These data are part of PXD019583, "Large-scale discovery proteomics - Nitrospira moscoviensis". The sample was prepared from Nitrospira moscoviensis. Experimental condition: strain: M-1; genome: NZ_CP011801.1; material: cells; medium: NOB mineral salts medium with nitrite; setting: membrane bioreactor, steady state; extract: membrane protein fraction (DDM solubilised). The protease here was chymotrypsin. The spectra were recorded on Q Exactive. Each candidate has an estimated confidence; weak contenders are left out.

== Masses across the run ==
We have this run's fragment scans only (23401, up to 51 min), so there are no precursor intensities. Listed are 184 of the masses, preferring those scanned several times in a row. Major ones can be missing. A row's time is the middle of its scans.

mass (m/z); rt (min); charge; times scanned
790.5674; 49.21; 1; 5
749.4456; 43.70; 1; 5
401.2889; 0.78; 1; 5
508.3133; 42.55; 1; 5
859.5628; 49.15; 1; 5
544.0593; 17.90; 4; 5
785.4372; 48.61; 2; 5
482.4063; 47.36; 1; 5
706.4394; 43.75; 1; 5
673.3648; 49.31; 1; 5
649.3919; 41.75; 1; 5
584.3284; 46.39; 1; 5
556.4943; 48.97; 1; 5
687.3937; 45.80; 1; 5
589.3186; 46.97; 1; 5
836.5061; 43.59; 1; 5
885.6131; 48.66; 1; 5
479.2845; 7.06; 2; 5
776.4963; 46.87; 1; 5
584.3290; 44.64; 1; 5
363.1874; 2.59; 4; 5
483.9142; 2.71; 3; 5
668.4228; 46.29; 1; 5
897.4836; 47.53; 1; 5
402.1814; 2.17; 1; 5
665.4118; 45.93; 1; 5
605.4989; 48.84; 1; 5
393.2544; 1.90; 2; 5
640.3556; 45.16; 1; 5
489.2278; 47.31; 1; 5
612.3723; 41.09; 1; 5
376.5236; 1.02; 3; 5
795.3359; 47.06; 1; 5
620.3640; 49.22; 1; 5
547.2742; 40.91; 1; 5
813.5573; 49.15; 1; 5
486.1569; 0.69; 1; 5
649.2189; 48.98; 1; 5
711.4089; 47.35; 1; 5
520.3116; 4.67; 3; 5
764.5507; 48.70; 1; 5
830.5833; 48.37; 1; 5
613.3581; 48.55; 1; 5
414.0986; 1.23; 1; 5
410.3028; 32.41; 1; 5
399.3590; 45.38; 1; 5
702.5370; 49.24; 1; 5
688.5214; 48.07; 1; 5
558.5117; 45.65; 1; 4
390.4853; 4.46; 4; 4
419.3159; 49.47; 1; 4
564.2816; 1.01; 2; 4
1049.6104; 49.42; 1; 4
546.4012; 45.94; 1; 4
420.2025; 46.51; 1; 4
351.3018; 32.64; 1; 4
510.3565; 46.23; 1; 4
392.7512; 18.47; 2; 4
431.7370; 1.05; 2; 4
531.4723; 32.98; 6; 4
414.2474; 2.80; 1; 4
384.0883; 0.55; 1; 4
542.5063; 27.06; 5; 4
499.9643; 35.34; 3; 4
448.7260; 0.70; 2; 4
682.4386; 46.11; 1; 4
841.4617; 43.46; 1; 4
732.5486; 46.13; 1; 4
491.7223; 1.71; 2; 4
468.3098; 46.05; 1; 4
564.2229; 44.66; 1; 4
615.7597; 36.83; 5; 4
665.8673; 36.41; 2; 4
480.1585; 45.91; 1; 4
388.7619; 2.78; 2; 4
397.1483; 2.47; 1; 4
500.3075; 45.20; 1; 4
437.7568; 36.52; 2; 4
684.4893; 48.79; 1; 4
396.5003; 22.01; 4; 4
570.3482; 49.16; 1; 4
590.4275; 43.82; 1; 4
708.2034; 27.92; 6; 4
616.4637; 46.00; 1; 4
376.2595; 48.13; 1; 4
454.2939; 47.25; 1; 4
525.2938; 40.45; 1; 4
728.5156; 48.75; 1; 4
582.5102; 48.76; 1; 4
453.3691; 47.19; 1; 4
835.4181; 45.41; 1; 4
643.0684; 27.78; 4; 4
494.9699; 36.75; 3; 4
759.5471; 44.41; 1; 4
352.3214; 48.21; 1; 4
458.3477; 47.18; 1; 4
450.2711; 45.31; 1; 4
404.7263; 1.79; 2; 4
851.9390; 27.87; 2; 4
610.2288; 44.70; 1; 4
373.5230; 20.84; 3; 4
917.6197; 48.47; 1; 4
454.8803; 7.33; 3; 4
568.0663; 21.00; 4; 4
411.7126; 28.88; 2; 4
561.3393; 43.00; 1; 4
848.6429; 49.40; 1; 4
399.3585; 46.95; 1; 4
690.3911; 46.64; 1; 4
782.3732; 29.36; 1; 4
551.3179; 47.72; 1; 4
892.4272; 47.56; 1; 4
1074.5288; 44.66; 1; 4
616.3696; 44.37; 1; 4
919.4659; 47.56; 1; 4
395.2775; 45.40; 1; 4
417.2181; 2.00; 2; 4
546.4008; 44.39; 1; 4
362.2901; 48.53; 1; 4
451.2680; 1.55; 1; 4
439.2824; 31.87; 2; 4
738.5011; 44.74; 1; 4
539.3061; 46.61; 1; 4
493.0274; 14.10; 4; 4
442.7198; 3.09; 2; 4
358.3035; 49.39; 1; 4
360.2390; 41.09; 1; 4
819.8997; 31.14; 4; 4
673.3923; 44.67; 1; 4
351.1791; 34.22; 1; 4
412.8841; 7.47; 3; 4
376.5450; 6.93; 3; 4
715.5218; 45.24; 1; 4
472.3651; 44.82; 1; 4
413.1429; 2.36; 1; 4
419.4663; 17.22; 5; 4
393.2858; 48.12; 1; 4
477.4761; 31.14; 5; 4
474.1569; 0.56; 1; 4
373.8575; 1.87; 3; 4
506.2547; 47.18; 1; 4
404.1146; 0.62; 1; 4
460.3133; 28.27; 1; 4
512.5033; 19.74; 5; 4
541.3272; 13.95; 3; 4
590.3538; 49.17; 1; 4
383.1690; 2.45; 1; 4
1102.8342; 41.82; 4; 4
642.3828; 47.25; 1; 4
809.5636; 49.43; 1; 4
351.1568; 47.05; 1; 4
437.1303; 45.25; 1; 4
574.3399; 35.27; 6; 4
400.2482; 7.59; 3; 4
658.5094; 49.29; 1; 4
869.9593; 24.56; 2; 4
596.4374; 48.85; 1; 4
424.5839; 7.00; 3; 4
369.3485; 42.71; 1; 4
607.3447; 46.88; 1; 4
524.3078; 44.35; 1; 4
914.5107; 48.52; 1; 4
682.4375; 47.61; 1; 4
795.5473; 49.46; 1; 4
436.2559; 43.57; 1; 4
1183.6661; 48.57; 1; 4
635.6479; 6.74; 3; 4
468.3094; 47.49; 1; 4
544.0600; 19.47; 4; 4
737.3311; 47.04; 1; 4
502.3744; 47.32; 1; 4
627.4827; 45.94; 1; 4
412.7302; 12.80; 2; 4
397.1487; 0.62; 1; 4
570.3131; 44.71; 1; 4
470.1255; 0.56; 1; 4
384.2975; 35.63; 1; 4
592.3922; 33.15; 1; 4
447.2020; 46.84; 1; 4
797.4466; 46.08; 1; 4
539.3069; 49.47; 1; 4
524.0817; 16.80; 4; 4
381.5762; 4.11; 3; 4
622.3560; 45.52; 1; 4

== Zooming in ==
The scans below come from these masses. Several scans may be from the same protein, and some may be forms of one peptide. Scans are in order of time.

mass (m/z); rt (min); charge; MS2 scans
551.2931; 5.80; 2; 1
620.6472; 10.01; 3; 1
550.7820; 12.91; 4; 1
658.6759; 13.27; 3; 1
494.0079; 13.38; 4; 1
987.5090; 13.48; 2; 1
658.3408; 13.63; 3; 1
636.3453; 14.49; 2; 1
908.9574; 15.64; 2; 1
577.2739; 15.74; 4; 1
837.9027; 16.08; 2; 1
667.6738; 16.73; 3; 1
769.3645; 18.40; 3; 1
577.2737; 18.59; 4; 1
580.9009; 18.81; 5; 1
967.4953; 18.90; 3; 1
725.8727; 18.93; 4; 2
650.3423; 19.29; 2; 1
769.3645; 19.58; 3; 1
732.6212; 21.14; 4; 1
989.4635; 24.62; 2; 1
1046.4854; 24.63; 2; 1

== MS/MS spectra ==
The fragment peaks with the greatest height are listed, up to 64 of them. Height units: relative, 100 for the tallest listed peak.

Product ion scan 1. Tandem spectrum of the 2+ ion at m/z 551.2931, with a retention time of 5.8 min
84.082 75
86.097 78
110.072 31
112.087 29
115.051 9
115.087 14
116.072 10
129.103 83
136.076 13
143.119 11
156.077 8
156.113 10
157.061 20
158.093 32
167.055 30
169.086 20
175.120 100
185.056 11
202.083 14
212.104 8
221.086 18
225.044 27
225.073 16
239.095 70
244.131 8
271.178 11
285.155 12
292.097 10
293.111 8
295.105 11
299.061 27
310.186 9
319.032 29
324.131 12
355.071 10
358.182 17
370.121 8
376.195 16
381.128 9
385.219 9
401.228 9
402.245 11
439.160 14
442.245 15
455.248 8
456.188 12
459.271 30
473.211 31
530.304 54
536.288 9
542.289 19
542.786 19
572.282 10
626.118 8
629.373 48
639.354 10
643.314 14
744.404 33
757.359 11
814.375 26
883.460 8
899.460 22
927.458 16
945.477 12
Possible sequences:
* SNRDVAGGGLR (prob. 99%)
Protein: Peptidoglycan-associated protein (pal, A0A0K2GHI3)
Peaks accounted for:
175.120 y1
402.245 y4
459.271 y5
530.304 y6
629.373 y7
744.404 y8
202.083 b2
358.182 b3
473.211 b4
572.282 b5
643.314 b6
757.359 b8
814.375 b9
927.458 b10
158.093 y1-NH3
271.178 y2-NH3
385.219 y4-NH3
442.245 y5-NH3
883.460 y9-NH3
185.056 b2-NH3
456.188 b4-NH3
542.289 p-H2O++
542.786 p-NH3++
115.051 GG internal
285.155 VAGG internal
86.097 Imm-L/I
112.087 Imm-R-NH3

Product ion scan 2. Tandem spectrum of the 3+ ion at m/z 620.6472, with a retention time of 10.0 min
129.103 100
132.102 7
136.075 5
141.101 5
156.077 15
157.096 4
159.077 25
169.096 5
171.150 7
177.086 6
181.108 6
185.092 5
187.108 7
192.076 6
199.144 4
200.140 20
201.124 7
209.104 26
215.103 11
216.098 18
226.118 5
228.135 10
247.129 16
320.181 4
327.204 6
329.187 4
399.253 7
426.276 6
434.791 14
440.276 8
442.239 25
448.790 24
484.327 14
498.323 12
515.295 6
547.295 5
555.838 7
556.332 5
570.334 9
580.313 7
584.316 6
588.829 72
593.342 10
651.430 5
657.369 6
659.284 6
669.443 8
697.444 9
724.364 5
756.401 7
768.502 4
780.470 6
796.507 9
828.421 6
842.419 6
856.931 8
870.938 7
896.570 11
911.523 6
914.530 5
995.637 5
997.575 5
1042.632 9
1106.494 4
Possible sequences:
* RGLDKSPSEERVGAGSGGT (prob. 90%)
Protein: Peptidoglycan-associated protein (pal, A0A0K2GHI3)
Peaks accounted for:
177.086 y2
1106.494 y12
442.239 b4
570.334 b5
657.369 b6
329.187 b6++
842.419 b17++
870.938 b18++
159.077 y2-H2O
216.098 y3-H2O
320.181 b6-H2O++

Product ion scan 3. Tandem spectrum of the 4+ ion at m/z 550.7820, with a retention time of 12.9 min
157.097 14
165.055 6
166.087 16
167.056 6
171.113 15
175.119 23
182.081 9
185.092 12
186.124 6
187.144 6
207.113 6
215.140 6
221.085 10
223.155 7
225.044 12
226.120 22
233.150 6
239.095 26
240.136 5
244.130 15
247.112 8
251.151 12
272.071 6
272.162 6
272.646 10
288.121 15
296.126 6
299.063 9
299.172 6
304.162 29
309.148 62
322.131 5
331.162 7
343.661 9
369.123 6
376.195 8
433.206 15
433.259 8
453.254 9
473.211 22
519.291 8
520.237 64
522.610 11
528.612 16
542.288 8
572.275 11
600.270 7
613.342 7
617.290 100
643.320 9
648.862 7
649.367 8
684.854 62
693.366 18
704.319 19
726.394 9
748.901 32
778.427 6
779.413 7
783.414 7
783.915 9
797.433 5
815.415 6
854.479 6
Compared with scan 1, the neutral mass is about 1098.53 Da heavier. Shared peaks include scan 1's b4, b5, b6 and y1.
Possible sequences:
* SNRDVAGGGLRGLDKSPSEER (prob. 99%)
Protein: Peptidoglycan-associated protein (pal, A0A0K2GHI3)
Peaks accounted for:
175.119 y1
304.162 y2
433.206 y3
520.237 y4
617.290 y5
309.148 y5++
704.319 y6
473.211 b4
572.275 b5
643.320 b6
542.288 b11++
684.854 b14++
748.901 b15++
528.612 b16+++
600.270 y5-NH3
343.661 y6-H2O++
783.414 b16-H2O++
157.097 SP-CO internal
171.113 VA internal
185.092 SP internal
244.130 DK internal
331.162 DKS internal
783.915 b16-H2O++ 13C

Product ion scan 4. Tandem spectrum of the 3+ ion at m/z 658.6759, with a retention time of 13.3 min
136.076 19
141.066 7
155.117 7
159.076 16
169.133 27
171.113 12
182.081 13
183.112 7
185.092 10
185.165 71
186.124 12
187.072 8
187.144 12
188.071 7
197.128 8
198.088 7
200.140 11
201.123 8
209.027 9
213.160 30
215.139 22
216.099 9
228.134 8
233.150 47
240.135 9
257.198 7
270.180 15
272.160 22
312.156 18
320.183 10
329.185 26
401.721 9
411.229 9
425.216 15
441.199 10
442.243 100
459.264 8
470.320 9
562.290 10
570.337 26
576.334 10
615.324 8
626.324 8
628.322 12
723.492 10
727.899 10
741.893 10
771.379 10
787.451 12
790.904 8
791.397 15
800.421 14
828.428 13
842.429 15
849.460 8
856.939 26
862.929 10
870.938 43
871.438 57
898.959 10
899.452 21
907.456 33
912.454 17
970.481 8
Possible sequences:
* RGLDKSPSEERVGAGSGGTL with an M+1 precursor (prob. 90%)
Protein: Peptidoglycan-associated protein (pal, A0A0K2GHI3)
Peaks accounted for:
233.150 y2
562.290 y7
442.243 b4
570.337 b5
329.185 b6++
970.481 b9
628.322 b11++
741.893 b14++
842.429 b17++
870.938 b18++
215.139 y2-H2O
272.160 y3-H2O
871.438 y18-H2O++
425.216 b4-NH3
320.183 b6-H2O++
912.454 b19-H2O++
141.066 GT-H2O internal
159.076 GT internal
171.113 GL internal
185.092 SP internal
198.088 AGS-H2O internal
216.099 AGS internal
228.134 VGA internal

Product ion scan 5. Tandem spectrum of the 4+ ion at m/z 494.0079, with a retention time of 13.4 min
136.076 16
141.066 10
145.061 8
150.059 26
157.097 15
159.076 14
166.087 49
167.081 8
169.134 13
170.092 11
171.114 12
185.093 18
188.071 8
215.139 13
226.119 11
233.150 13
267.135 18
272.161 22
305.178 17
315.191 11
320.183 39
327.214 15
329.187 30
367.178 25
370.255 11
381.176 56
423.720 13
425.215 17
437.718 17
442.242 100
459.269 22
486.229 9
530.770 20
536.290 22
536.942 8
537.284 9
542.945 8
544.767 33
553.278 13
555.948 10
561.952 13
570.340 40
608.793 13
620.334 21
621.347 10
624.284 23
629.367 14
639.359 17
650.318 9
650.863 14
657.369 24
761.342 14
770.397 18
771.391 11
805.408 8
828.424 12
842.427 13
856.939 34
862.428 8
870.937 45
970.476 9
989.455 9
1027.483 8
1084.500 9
Relative to scan 2, the neutral mass is about 113.08 Da heavier. Shared peaks include scan 2's b4, b5, b6, b6++, b17++ and b18++.
Possible sequences:
* RGLDKSPSEERVGAGSGGTL (prob. 99%)
Protein: Peptidoglycan-associated protein (pal, A0A0K2GHI3)
Peaks accounted for:
233.150 y2
327.214 b3
442.242 b4
570.340 b5
657.369 b6
329.187 b6++
770.397 b15++
542.945 b16+++
842.427 b17++
561.952 b17+++
870.937 b18++
215.139 y2-H2O
272.161 y3-H2O
650.318 y14-NH3++
425.215 b4-NH3
639.359 b6-H2O
320.183 b6-H2O++
805.408 b16-NH3++
862.428 b18-NH3++
141.066 GT-H2O internal
145.061 GS internal
157.097 VG internal
159.076 GT internal
167.081 SP-H2O internal
171.114 GL internal
185.093 SP internal

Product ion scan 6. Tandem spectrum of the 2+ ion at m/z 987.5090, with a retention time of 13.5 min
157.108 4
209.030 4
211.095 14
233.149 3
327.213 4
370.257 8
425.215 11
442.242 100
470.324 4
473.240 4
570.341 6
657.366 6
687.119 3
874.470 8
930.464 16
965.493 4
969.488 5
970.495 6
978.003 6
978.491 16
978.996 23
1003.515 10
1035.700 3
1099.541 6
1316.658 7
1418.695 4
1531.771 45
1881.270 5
Possible sequences:
* RGLDKSPSEERVGAGSGGTL with an M+1 precursor (prob. 90%)
Protein: Peptidoglycan-associated protein (pal, A0A0K2GHI3)
Peaks accounted for:
233.149 y2
874.470 y10
1003.515 y11
1316.658 y14
1531.771 y16
327.213 b3
442.242 b4
570.341 b5
657.366 b6
970.495 b9
1099.541 b10
473.240 y6-H2O
425.215 b4-NH3
978.003 p-H2O++
978.491 p-NH3++
978.996 p-NH3++ 13C

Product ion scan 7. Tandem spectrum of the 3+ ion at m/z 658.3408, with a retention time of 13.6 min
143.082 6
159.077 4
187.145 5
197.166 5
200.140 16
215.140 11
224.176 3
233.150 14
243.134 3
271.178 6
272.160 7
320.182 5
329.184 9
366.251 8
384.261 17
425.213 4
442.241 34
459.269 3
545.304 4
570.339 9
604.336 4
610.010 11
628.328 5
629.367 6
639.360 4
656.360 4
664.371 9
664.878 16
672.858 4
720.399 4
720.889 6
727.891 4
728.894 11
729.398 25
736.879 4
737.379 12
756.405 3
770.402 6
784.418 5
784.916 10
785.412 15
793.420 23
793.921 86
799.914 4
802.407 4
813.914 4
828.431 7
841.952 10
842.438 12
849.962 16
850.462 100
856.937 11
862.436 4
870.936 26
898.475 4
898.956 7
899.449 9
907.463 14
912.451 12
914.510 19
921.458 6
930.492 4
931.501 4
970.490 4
Same neutral mass as scan 5, at another charge and at about the same time. The peaks in common include scan 5's b4, b5, b6++, b15++, b17++, b18++ and y2.
Possible sequences:
* RGLDKSPSEERVGAGSGGTL (prob. 99%)
Protein: Peptidoglycan-associated protein (pal, A0A0K2GHI3)
Peaks accounted for:
233.150 y2
442.241 b4
570.339 b5
329.184 b6++
970.490 b9
628.328 b11++
770.402 b15++
813.914 b16++
842.438 b17++
870.936 b18++
921.458 b19++
215.140 y2-H2O
272.160 y3-H2O
425.213 b4-NH3
639.360 b6-H2O
320.182 b6-H2O++
737.379 b7-NH3
862.436 b18-NH3++
912.451 b19-H2O++
Another precursor seems to contribute: AAKLEEAARVKQEREQL/3 at m/z 657.03, with b2 143.082, b3 271.178, b4 384.261, y4 545.304, b8 784.418, y6 802.407

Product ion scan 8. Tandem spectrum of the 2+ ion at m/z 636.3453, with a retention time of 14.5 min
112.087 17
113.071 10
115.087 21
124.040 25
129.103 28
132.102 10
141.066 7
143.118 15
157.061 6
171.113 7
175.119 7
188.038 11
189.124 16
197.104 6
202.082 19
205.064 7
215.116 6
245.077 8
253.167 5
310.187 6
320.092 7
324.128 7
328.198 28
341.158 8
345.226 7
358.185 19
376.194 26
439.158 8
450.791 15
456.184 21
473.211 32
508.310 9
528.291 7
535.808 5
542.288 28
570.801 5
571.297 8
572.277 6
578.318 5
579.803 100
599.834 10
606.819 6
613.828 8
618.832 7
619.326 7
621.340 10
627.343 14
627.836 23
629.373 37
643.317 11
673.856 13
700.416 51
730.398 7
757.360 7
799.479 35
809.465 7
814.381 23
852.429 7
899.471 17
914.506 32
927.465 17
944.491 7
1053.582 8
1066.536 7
Relative to scan 1, the neutral mass is about 170.10 Da heavier. Recurring here: that scan's b2, b3, b4, b5, b6, b8, b9 and b10. Shifted by that mass: scan 1's y1 to 345.226 (y3 here), y5 to 629.373 (y7 here), y6 to 700.416 (y8 here), y7 to 799.479 (y9 here), y8 to 914.506 (y10 here).
Possible sequences:
* SNRDVAGGGLRGL (prob. 99%)
Protein: Peptidoglycan-associated protein (pal, A0A0K2GHI3)
Peaks accounted for:
132.102 y1
189.124 y2
345.226 y3
629.373 y7
700.416 y8
799.479 y9
914.506 y10
535.808 y11++
202.082 b2
358.185 b3
473.211 b4
572.277 b5
643.317 b6
757.360 b8
814.381 b9
927.465 b10
542.288 b11++
570.801 b12++
171.113 y2-H2O
328.198 y3-NH3
1053.582 y11-NH3
341.158 b3-NH3
456.184 b4-NH3
1066.536 b11-NH3
899.471 a10
627.343 p-H2O++
627.836 p-NH3++
112.087 Imm-R-NH3

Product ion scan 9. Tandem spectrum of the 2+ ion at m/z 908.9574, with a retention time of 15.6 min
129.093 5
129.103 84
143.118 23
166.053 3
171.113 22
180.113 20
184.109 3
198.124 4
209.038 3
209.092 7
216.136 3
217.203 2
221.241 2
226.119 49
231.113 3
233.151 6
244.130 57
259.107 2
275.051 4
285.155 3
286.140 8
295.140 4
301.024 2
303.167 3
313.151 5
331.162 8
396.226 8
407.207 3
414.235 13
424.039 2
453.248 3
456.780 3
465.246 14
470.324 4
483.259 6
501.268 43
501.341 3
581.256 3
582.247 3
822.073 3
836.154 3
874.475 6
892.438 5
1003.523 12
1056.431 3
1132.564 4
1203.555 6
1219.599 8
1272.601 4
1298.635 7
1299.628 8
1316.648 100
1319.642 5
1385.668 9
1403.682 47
Compared with scan 7, the neutral mass is about 156.10 Da lighter. Recurring here: that scan's y2. Shifted by that mass: that scan's b4 to 286.140 (b3 here), b5 to 414.235 (b4 here).
Possible sequences:
* GLDKSPSEERVGAGSGGTL (prob. 99%)
Protein: Peptidoglycan-associated protein (pal, A0A0K2GHI3)
Peaks accounted for:
233.151 y2
874.475 y10
1003.523 y11
1132.564 y12
1219.599 y13
1316.648 y14
1403.682 y15
171.113 b2
286.140 b3
414.235 b4
501.268 b5
1298.635 y14-H2O
1299.628 y14-NH3
1385.668 y15-H2O
396.226 b4-H2O
483.259 b5-H2O
143.118 a2
198.124 KS-H2O internal
216.136 KS internal
244.130 DK internal
259.107 GSGG internal
285.155 VGAG internal
313.151 DKS-H2O internal
331.162 DKS internal

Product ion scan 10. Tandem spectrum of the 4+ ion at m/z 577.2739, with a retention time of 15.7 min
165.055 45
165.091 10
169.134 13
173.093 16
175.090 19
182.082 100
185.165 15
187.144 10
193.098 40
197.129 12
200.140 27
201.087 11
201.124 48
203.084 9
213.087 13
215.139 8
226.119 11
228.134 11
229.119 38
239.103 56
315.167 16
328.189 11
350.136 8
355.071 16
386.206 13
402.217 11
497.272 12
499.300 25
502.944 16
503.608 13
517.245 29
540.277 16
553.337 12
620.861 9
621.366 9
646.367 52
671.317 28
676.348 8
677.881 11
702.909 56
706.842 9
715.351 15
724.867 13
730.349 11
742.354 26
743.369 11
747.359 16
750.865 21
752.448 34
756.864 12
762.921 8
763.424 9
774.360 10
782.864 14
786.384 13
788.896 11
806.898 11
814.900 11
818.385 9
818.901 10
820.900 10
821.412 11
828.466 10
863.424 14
Possible sequences:
* MAKADPGAAGRQM[+15.9949]EEIRAEQM (prob. 75%)
* MAKADPGAAGRQMEEIRAEQM[+15.9949] (prob. 15%)
Protein: Peptidoglycan-associated protein (pal, A0A0K2GHI3)
Peaks accounted for (best match):
782.864 y13++
818.385 y14++
203.084 b2
402.217 b4
517.245 b5
671.317 b7
742.354 b8
730.349 y6-NH3
750.865 y13-CH4SO++
786.384 y14-CH4SO++
193.098 b4-NH3++
175.090 a2

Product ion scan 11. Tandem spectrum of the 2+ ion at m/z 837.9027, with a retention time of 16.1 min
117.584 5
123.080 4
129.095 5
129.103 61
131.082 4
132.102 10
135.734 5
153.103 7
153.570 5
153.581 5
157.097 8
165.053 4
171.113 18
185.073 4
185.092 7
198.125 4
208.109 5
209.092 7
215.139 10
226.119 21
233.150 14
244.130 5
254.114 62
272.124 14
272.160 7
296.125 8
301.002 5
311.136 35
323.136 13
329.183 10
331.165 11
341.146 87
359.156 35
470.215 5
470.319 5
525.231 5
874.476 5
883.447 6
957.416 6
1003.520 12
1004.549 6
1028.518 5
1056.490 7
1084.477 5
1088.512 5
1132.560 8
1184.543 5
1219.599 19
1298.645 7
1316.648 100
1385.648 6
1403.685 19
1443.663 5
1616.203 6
Against scan 9, this peptide measures about 142.11 Da lighter. Recurring here: that scan's y2, y10, y11, y12, y13, y14 and y15. Shifted by that mass: that scan's b4 to 272.124 (b2 here), b5 to 359.156 (b3 here).
Possible sequences:
* [+27.9949]-DKSPSEERVGAGSGGTL (prob. 90%)
Protein: Peptidoglycan-associated protein (pal, A0A0K2GHI3)
Peaks accounted for:
132.102 y1
233.150 y2
874.476 y10
1003.520 y11
1132.560 y12
1219.599 y13
1316.648 y14
1403.685 y15
272.124 b2
359.156 b3
1056.490 b9
215.139 y2-H2O
272.160 y3-H2O
329.183 y4-H2O
1298.645 y14-H2O
254.114 b2-H2O
341.146 b3-H2O
525.231 b5-H2O
470.215 b8-H2O++
244.130 a2
331.165 a3
129.103 VG-CO internal
157.097 VG internal
185.092 SP internal

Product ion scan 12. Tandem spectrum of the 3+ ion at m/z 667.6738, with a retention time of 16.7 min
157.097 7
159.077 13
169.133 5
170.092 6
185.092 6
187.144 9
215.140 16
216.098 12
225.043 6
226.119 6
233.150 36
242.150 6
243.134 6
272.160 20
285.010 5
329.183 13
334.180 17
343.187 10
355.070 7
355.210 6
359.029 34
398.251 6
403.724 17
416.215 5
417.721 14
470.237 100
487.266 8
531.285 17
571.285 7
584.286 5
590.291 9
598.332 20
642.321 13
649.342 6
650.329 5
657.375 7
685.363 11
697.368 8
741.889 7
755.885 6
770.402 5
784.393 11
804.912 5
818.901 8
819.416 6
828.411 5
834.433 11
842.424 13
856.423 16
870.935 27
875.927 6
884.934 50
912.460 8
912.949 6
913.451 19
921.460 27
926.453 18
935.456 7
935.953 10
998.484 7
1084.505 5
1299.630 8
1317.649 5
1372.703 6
Relative to scan 5, this peptide measures about 28.00 Da heavier. Shared peaks include scan 5's y2. Shifted by that mass, divided by the ion's charge: scan 5's b3 to 355.210, b4 to 470.237, b5 to 598.332, b6 to 685.363, b6++ to 343.187.
Possible sequences:
* [+27.9949]-RGLDKSPSEERVGAGSGGTL (prob. 85%)
Protein: Peptidoglycan-associated protein (pal, A0A0K2GHI3)
Peaks accounted for:
233.150 y2
355.210 b3
470.237 b4
598.332 b5
685.363 b6
343.187 b6++
998.484 b9
642.321 b11++
755.885 b14++
784.393 b15++
856.423 b17++
884.934 b18++
935.456 b19++
215.140 y2-H2O
272.160 y3-H2O
329.183 y4-H2O
416.215 y5-H2O
1299.630 y14-NH3
334.180 b6-H2O++
818.901 b16-H2O++
875.927 b18-H2O++
926.453 b19-H2O++
157.097 VG internal
159.077 GT internal
185.092 SP internal
216.098 AGS internal
935.953 b19++ 13C

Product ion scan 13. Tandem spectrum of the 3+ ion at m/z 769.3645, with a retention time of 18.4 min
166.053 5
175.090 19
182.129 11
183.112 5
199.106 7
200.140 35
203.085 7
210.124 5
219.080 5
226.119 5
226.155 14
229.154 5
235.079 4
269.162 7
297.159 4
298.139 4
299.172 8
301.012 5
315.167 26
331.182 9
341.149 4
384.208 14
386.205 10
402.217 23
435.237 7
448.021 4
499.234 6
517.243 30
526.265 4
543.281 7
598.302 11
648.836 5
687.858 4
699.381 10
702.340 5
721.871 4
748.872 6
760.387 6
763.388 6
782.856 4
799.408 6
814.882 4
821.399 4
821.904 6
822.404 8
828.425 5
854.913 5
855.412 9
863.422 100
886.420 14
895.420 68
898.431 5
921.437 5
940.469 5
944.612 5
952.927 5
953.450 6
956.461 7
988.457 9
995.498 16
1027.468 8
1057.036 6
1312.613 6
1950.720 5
Possible sequences:
* MAKADPGAAGRQMEEIRAEQM[+15.9949] (prob. 80%)
* MAKADPGAAGRQM[+15.9949]EEIRAEQM (prob. 10%)
Protein: Peptidoglycan-associated protein (pal, A0A0K2GHI3)
Peaks accounted for (best match):
166.053 y1
763.388 y6
782.856 y13++
895.420 y16++
952.927 y17++
988.457 y18++
203.085 b2
331.182 b3
402.217 b4
517.243 b5
699.381 y6-CH4SO
828.425 y7-CH4SO
863.422 y16-CH4SO++
886.420 y16-H2O++
384.208 b4-H2O
499.234 b5-H2O
898.431 b17-NH3++
175.090 a2
226.119 PGA internal
315.167 KAD internal
386.205 AKAD internal

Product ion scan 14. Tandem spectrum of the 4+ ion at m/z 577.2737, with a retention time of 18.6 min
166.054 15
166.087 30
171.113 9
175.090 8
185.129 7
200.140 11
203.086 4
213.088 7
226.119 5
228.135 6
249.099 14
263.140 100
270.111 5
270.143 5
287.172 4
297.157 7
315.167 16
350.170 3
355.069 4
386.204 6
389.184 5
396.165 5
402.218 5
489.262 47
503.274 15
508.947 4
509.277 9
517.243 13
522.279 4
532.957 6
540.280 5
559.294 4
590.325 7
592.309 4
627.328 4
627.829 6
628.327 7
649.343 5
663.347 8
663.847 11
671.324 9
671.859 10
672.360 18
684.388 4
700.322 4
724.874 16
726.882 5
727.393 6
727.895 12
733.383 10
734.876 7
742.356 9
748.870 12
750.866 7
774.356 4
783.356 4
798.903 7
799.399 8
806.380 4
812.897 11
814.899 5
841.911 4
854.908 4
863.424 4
Possible sequences:
* MAKADPGAAGRQMEEIRAEQM[+15.9949] (prob. 65%)
* MAKADPGAAGRQM[+15.9949]EEIRAEQM (prob. 25%)
Protein: Peptidoglycan-associated protein (pal, A0A0K2GHI3)
Peaks accounted for (best match):
166.054 y1
203.086 b2
402.218 b4
517.243 b5
671.324 b7
742.356 b8
774.356 y13-NH3++
175.090 a2

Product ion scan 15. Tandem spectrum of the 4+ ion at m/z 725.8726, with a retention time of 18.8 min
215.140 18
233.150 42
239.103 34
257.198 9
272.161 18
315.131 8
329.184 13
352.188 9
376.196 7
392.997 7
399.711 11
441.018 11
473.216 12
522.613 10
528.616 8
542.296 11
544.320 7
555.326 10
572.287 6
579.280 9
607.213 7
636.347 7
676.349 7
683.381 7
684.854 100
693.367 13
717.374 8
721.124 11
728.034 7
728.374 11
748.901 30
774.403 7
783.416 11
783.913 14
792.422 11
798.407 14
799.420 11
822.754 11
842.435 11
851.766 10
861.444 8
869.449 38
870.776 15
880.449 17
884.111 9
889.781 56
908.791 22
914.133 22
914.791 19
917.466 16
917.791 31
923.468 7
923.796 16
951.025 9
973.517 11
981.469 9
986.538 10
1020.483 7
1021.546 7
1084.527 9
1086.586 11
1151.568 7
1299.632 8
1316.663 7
Possible sequences:
* SNRDVAGGGLRGLDKSPSEERVGAGSGGTL with an M+1 precursor (prob. 90%)
Protein: Peptidoglycan-associated protein (pal, A0A0K2GHI3)
Peaks accounted for:
233.150 y2
1316.663 y14
880.449 y18++
473.216 b4
572.287 b5
542.296 b11++
684.854 b14++
748.901 b15++
792.422 b16++
528.616 b16+++
728.034 b21+++
822.754 b25+++
851.766 b26+++
870.776 b27+++
889.781 b28+++
923.468 b29+++
215.140 y2-H2O
272.161 y3-H2O
329.184 y4-H2O
1299.632 y14-NH3
676.349 b14-NH3++
783.416 b16-H2O++
783.913 b16-NH3++
721.124 p-H2O++++
728.374 b21+++ 13C
923.796 b29+++ 13C

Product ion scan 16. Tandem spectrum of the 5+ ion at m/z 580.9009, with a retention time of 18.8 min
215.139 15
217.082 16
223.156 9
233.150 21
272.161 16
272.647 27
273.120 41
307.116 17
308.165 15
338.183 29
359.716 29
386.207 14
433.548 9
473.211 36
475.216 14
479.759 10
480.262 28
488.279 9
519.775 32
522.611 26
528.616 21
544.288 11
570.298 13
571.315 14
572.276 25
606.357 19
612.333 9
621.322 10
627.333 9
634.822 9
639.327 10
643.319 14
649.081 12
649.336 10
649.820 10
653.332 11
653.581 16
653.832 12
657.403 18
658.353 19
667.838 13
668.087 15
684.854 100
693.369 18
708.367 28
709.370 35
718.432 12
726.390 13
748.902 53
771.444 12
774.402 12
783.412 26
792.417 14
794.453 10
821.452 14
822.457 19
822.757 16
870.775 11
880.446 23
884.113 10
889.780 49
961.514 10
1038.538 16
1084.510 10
Possible sequences:
* SNRDVAGGGLRGLDKSPSEERVGAGSGGTL with an M+1 precursor (prob. 90%)
Protein: Peptidoglycan-associated protein (pal, A0A0K2GHI3)
Peaks accounted for:
233.150 y2
880.446 y18++
473.211 b4
572.276 b5
643.319 b6
684.854 b14++
748.902 b15++
792.417 b16++
528.616 b16+++
822.757 b25+++
870.775 b27+++
889.780 b28+++
215.139 y2-H2O
272.161 y3-H2O
649.820 y14-H2O++
783.412 b16-H2O++
544.288 a5
273.120 GAGS internal

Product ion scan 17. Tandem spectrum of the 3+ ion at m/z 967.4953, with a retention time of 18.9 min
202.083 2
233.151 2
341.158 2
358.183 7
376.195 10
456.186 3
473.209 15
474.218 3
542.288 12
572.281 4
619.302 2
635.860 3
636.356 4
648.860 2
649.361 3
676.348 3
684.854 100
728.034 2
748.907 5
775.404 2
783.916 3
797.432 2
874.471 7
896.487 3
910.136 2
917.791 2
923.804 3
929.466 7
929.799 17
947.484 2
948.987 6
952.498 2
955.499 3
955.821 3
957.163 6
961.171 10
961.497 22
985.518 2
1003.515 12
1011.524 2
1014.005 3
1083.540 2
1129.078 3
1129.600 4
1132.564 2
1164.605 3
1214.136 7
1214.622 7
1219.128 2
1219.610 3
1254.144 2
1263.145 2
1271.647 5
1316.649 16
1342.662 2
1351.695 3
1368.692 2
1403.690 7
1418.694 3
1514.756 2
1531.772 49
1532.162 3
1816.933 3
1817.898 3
Possible sequences:
* SNRDVAGGGLRGLDKSPSEERVGAGSGGTL with an M+1 precursor (prob. 98%)
Protein: Peptidoglycan-associated protein (pal, A0A0K2GHI3)
Peaks accounted for:
233.151 y2
619.302 y8
874.471 y10
1003.515 y11
1132.564 y12
1219.610 y13
1316.649 y14
1403.690 y15
1531.772 y16
1816.933 y19
1129.078 y24++
1164.605 y25++
1214.136 y26++
1271.647 y27++
202.083 b2
358.183 b3
473.209 b4
572.281 b5
542.288 b11++
1368.692 b14
684.854 b14++
748.907 b15++
948.987 b19++
985.518 y11-H2O
1514.756 y16-NH3
1263.145 y27-NH3++
341.158 b3-NH3
456.186 b4-NH3
1351.695 b14-NH3
676.348 b14-NH3++
783.916 b16-NH3++
961.171 p-H2O+++
961.497 p-NH3+++

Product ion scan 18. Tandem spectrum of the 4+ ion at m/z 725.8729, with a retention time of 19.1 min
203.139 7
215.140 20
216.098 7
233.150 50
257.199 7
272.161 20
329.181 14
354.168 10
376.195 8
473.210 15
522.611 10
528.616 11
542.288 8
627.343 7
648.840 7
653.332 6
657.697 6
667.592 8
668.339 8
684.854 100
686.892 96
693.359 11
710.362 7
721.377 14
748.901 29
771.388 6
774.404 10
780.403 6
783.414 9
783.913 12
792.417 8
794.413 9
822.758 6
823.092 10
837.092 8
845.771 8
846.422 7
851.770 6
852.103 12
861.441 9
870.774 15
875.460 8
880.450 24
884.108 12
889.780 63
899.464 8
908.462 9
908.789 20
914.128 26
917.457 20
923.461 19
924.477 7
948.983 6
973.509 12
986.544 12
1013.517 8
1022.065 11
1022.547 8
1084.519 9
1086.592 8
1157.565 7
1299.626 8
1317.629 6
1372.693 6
Possible sequences:
* SNRDVAGGGLRGLDKSPSEERVGAGSGGTL with an M+1 precursor (prob. 90%)
Protein: Peptidoglycan-associated protein (pal, A0A0K2GHI3)
Peaks accounted for:
233.150 y2
880.450 y18++
473.210 b4
542.288 b11++
627.343 b13++
684.854 b14++
748.901 b15++
792.417 b16++
528.616 b16+++
948.983 b19++
1013.517 b20++
822.758 b25+++
851.770 b26+++
870.774 b27+++
889.780 b28+++
923.461 b29+++
215.140 y2-H2O
272.161 y3-H2O
329.181 y4-H2O
1299.626 y14-NH3
783.414 b16-H2O++
783.913 b16-NH3++
875.460 b18-H2O++
721.377 p-NH3++++
216.098 AGS internal
823.092 b25+++ 13C
852.103 b26+++ 13C

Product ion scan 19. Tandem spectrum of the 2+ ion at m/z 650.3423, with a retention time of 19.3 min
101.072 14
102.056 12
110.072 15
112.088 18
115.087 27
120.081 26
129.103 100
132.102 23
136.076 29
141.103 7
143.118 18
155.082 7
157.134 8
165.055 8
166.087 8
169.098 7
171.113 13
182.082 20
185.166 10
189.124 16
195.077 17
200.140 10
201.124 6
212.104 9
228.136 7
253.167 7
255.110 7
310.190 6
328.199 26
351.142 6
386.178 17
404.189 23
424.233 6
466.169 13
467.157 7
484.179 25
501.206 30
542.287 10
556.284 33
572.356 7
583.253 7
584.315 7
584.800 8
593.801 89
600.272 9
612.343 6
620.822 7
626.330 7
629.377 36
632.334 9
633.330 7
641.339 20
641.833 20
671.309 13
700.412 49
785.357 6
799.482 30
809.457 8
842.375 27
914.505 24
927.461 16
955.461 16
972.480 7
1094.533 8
Relative to scan 8, the neutral mass is about 27.99 Da heavier. The peaks in common include that scan's y1, y2, y7, y8, y9 and y10. Moved by the same mass: that scan's b3 to 386.178, b4 to 501.206, b5 to 600.272, b6 to 671.309, b8 to 785.357.
Possible sequences:
* [+27.9949]-SNRDVAGGGLRGL (prob. 85%)
Protein: Peptidoglycan-associated protein (pal, A0A0K2GHI3)
Peaks accounted for:
132.102 y1
189.124 y2
572.356 y6
629.377 y7
700.412 y8
799.482 y9
914.505 y10
386.178 b3
501.206 b4
600.272 b5
671.309 b6
785.357 b8
842.375 b9
955.461 b10
556.284 b11++
584.800 b12++
171.113 y2-H2O
328.199 y3-NH3
612.343 y7-NH3
584.315 y12-NH3++
484.179 b4-NH3
583.253 b5-NH3
1094.533 b11-NH3
927.461 a10
641.339 p-H2O++
641.833 p-NH3++
228.136 VAG internal
112.088 Imm-R-NH3

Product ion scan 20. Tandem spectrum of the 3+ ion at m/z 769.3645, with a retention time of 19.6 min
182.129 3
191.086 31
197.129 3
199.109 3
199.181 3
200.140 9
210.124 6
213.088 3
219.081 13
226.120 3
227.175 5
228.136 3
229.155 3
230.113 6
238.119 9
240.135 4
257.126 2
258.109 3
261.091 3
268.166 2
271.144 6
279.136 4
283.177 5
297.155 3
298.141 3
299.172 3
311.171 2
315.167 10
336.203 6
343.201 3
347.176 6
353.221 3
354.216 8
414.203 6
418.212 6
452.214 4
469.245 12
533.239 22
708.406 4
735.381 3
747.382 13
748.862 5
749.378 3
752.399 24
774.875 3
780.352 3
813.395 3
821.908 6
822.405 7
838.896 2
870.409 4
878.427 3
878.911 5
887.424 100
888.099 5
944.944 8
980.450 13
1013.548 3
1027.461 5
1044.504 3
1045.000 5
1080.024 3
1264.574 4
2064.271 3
Possible sequences:
* M[+15.9949]AKADPGAAGRQMEEIRAEQM (prob. 90%)
Protein: Peptidoglycan-associated protein (pal, A0A0K2GHI3)
Peaks accounted for:
747.382 y6
1264.574 y10
774.875 y13++
838.896 y15++
887.424 y16++
944.944 y17++
980.450 y18++
1044.504 y19++
1080.024 y20++
219.081 b2
347.176 b3
418.212 b4
533.239 b5
780.352 b15++
261.091 y2-NH3
878.427 y16-H2O++
878.911 y16-NH3++
283.177 b3-CH4SO
354.216 b4-CH4SO
469.245 b5-CH4SO
191.086 a2
200.140 AK internal
213.088 DP internal
226.120 PGA internal
230.113 EQ-CO internal
257.126 GAAG internal
258.109 EQ internal
297.155 PGAA internal
315.167 KAD internal
1045.000 y19++ 13C

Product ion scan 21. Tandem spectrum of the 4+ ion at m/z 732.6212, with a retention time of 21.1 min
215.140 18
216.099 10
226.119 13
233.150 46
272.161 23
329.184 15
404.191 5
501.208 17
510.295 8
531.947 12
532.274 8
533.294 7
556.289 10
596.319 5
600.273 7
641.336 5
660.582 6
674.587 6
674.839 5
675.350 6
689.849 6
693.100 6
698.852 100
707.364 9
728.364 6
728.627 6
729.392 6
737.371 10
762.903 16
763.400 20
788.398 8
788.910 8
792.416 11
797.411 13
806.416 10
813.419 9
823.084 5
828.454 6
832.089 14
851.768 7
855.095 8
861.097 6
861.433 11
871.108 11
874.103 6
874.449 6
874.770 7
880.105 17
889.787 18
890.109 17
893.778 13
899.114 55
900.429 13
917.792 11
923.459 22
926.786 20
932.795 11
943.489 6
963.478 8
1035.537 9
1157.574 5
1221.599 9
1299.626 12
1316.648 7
Possible sequences:
* [+27.9949]-SNRDVAGGGLRGLDKSPSEERVGAGSGGTL (prob. 25%)
* S[+27.9949]NRDVAGGGLRGLDKSPSEERVGAGSGGTL (prob. 5%)
Protein: Peptidoglycan-associated protein (pal, A0A0K2GHI3), if the peptide is right
Peaks accounted for (best match):
233.150 y2
1316.648 y14
675.350 y28++++
501.208 b4
600.273 b5
556.289 b11++
641.336 b13++
698.852 b14++
762.903 b15++
806.416 b16++
737.371 b21+++
832.089 b25+++
861.097 b26+++
880.105 b27+++
899.114 b28+++
932.795 b29+++
215.140 y2-H2O
272.161 y3-H2O
329.184 y4-H2O
1299.626 y14-NH3
689.849 b14-H2O++
797.411 b16-H2O++
728.364 p-NH3++++
216.099 AGS internal
763.400 b15++ 13C
861.433 b26+++ 13C

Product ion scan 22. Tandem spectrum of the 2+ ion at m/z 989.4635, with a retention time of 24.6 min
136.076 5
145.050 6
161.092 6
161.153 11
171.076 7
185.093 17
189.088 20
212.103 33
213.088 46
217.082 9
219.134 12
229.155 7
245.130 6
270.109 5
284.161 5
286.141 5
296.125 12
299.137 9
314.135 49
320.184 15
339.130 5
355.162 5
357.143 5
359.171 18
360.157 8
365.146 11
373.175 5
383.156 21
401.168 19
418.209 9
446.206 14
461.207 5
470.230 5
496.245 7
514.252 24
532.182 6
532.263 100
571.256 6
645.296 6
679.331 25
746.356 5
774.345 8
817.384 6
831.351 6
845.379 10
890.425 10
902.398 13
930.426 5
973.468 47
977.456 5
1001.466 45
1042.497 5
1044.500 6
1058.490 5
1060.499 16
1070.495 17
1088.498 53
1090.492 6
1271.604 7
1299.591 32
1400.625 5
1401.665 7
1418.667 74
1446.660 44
Possible sequences:
* ASGSEGREAGVSPNFPDTSL (prob. 99%)
Protein: Peptidoglycan-associated protein (pal, A0A0K2GHI3)
Peaks accounted for:
219.134 y2
320.184 y3
532.263 y5
679.331 y6
890.425 y8
977.456 y9
645.296 b7
774.345 b8
845.379 b9
902.398 b10
1001.466 b11
1088.498 b12
1299.591 b14
1446.660 b15
514.252 y5-H2O
1070.495 b12-H2O
817.384 a9
973.468 a11
1060.499 a12
1271.604 a14
1418.667 a15
161.092 TS-CO internal
171.076 TS-H2O internal
185.093 SP internal
189.088 TS internal
212.103 PN internal
213.088 PD internal
217.082 SE internal
245.130 FP internal
284.161 VSP internal
296.125 PDT-H2O internal
299.137 SPN internal
314.135 PDT internal
359.171 PNF internal
360.157 FPD internal
401.168 PDTS internal
446.206 SPNF internal
461.207 FPDT internal
571.256 PNFPD internal

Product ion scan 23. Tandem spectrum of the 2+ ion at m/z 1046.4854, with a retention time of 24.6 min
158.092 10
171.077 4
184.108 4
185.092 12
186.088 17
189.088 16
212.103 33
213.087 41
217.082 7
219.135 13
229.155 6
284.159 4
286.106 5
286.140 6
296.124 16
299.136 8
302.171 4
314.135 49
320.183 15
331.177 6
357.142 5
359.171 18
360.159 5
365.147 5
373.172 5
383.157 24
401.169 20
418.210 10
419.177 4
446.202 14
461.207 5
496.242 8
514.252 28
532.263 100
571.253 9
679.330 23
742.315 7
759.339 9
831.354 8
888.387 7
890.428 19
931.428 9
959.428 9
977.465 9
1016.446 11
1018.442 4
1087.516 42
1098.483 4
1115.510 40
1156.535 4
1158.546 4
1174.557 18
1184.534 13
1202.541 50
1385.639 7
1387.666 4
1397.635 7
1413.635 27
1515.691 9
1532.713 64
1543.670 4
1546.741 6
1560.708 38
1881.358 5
Compared with scan 22, the neutral mass is about 114.04 Da heavier. Recurring here: that scan's y2, y3, y5, y6, y8 and y9. Moved by the same mass: that scan's b7 to 759.339 (b8 here), b8 to 888.387 (b9 here), b9 to 959.428 (b10 here), b10 to 1016.446 (b11 here), b11 to 1115.510 (b12 here).
Possible sequences:
* NASGSEGREAGVSPNFPDTSL (prob. 99%)
Protein: Peptidoglycan-associated protein (pal, A0A0K2GHI3)
Peaks accounted for:
219.135 y2
320.183 y3
532.263 y5
679.330 y6
890.428 y8
977.465 y9
1546.741 y15
186.088 b2
759.339 b8
888.387 b9
959.428 b10
1016.446 b11
1115.510 b12
1202.541 b13
1413.635 b15
1560.708 b16
302.171 y3-H2O
514.252 y5-H2O
742.315 b8-NH3
1098.483 b12-NH3
1184.534 b13-H2O
1543.670 b16-NH3
158.092 a2
931.428 a10
1087.516 a12
1385.639 a15
1532.713 a16
171.077 TS-H2O internal
184.108 PN-CO internal
185.092 SP internal
189.088 TS internal
212.103 PN internal
213.087 PD internal
217.082 SE internal
284.159 VSP internal
296.124 PDT-H2O internal
299.136 SPN internal
314.135 PDT internal
359.171 PNF internal
360.159 FPD internal
401.169 PDTS internal
446.202 SPNF internal
461.207 FPDT internal
571.253 PNFPD internal

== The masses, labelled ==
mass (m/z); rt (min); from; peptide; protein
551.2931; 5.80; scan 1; SNRDVAGGGLR; pal
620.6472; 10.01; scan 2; RGLDKSPSEERVGAGSGGT; pal
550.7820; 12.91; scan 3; SNRDVAGGGLRGLDKSPSEER; pal
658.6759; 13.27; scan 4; RGLDKSPSEERVGAGSGGTL with an M+1 precursor; pal
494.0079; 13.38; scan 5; RGLDKSPSEERVGAGSGGTL; pal
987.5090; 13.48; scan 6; RGLDKSPSEERVGAGSGGTL with an M+1 precursor; pal
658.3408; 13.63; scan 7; RGLDKSPSEERVGAGSGGTL; pal
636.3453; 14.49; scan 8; SNRDVAGGGLRGL; pal
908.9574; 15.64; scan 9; GLDKSPSEERVGAGSGGTL; pal
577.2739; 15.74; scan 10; MAKADPGAAGRQM[+15.9949]EEIRAEQM (site uncertain); pal
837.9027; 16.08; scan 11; [+27.9949]-DKSPSEERVGAGSGGTL; pal
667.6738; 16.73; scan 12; [+27.9949]-RGLDKSPSEERVGAGSGGTL; pal
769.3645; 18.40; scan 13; MAKADPGAAGRQMEEIRAEQM[+15.9949] (site uncertain); pal
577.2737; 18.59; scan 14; MAKADPGAAGRQMEEIRAEQM[+15.9949] (site uncertain); pal
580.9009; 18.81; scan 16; SNRDVAGGGLRGLDKSPSEERVGAGSGGTL with an M+1 precursor; pal
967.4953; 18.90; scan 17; SNRDVAGGGLRGLDKSPSEERVGAGSGGTL with an M+1 precursor; pal
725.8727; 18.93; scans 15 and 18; SNRDVAGGGLRGLDKSPSEERVGAGSGGTL with an M+1 precursor; pal
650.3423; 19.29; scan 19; [+27.9949]-SNRDVAGGGLRGL; pal
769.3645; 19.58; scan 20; M[+15.9949]AKADPGAAGRQMEEIRAEQM; pal
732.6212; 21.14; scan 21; [+27.9949]-SNRDVAGGGLRGLDKSPSEERVGAGSGGTL (only a guess); pal, if the peptide is right
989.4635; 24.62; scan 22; ASGSEGREAGVSPNFPDTSL; pal
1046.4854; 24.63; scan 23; NASGSEGREAGVSPNFPDTSL; pal

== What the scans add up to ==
- Scans 1, 2, 3, 4, 5, 6, 7, 8, 9, 10, 11, 12, 13, 14, 15, 16, 17, 18, 19, 20, 22 and 23: 11 peptides of Peptidoglycan-associated protein (pal, A0A0K2GHI3). These scans cover residues 59-130 of its 246 residues. Scan 21 may belong here too.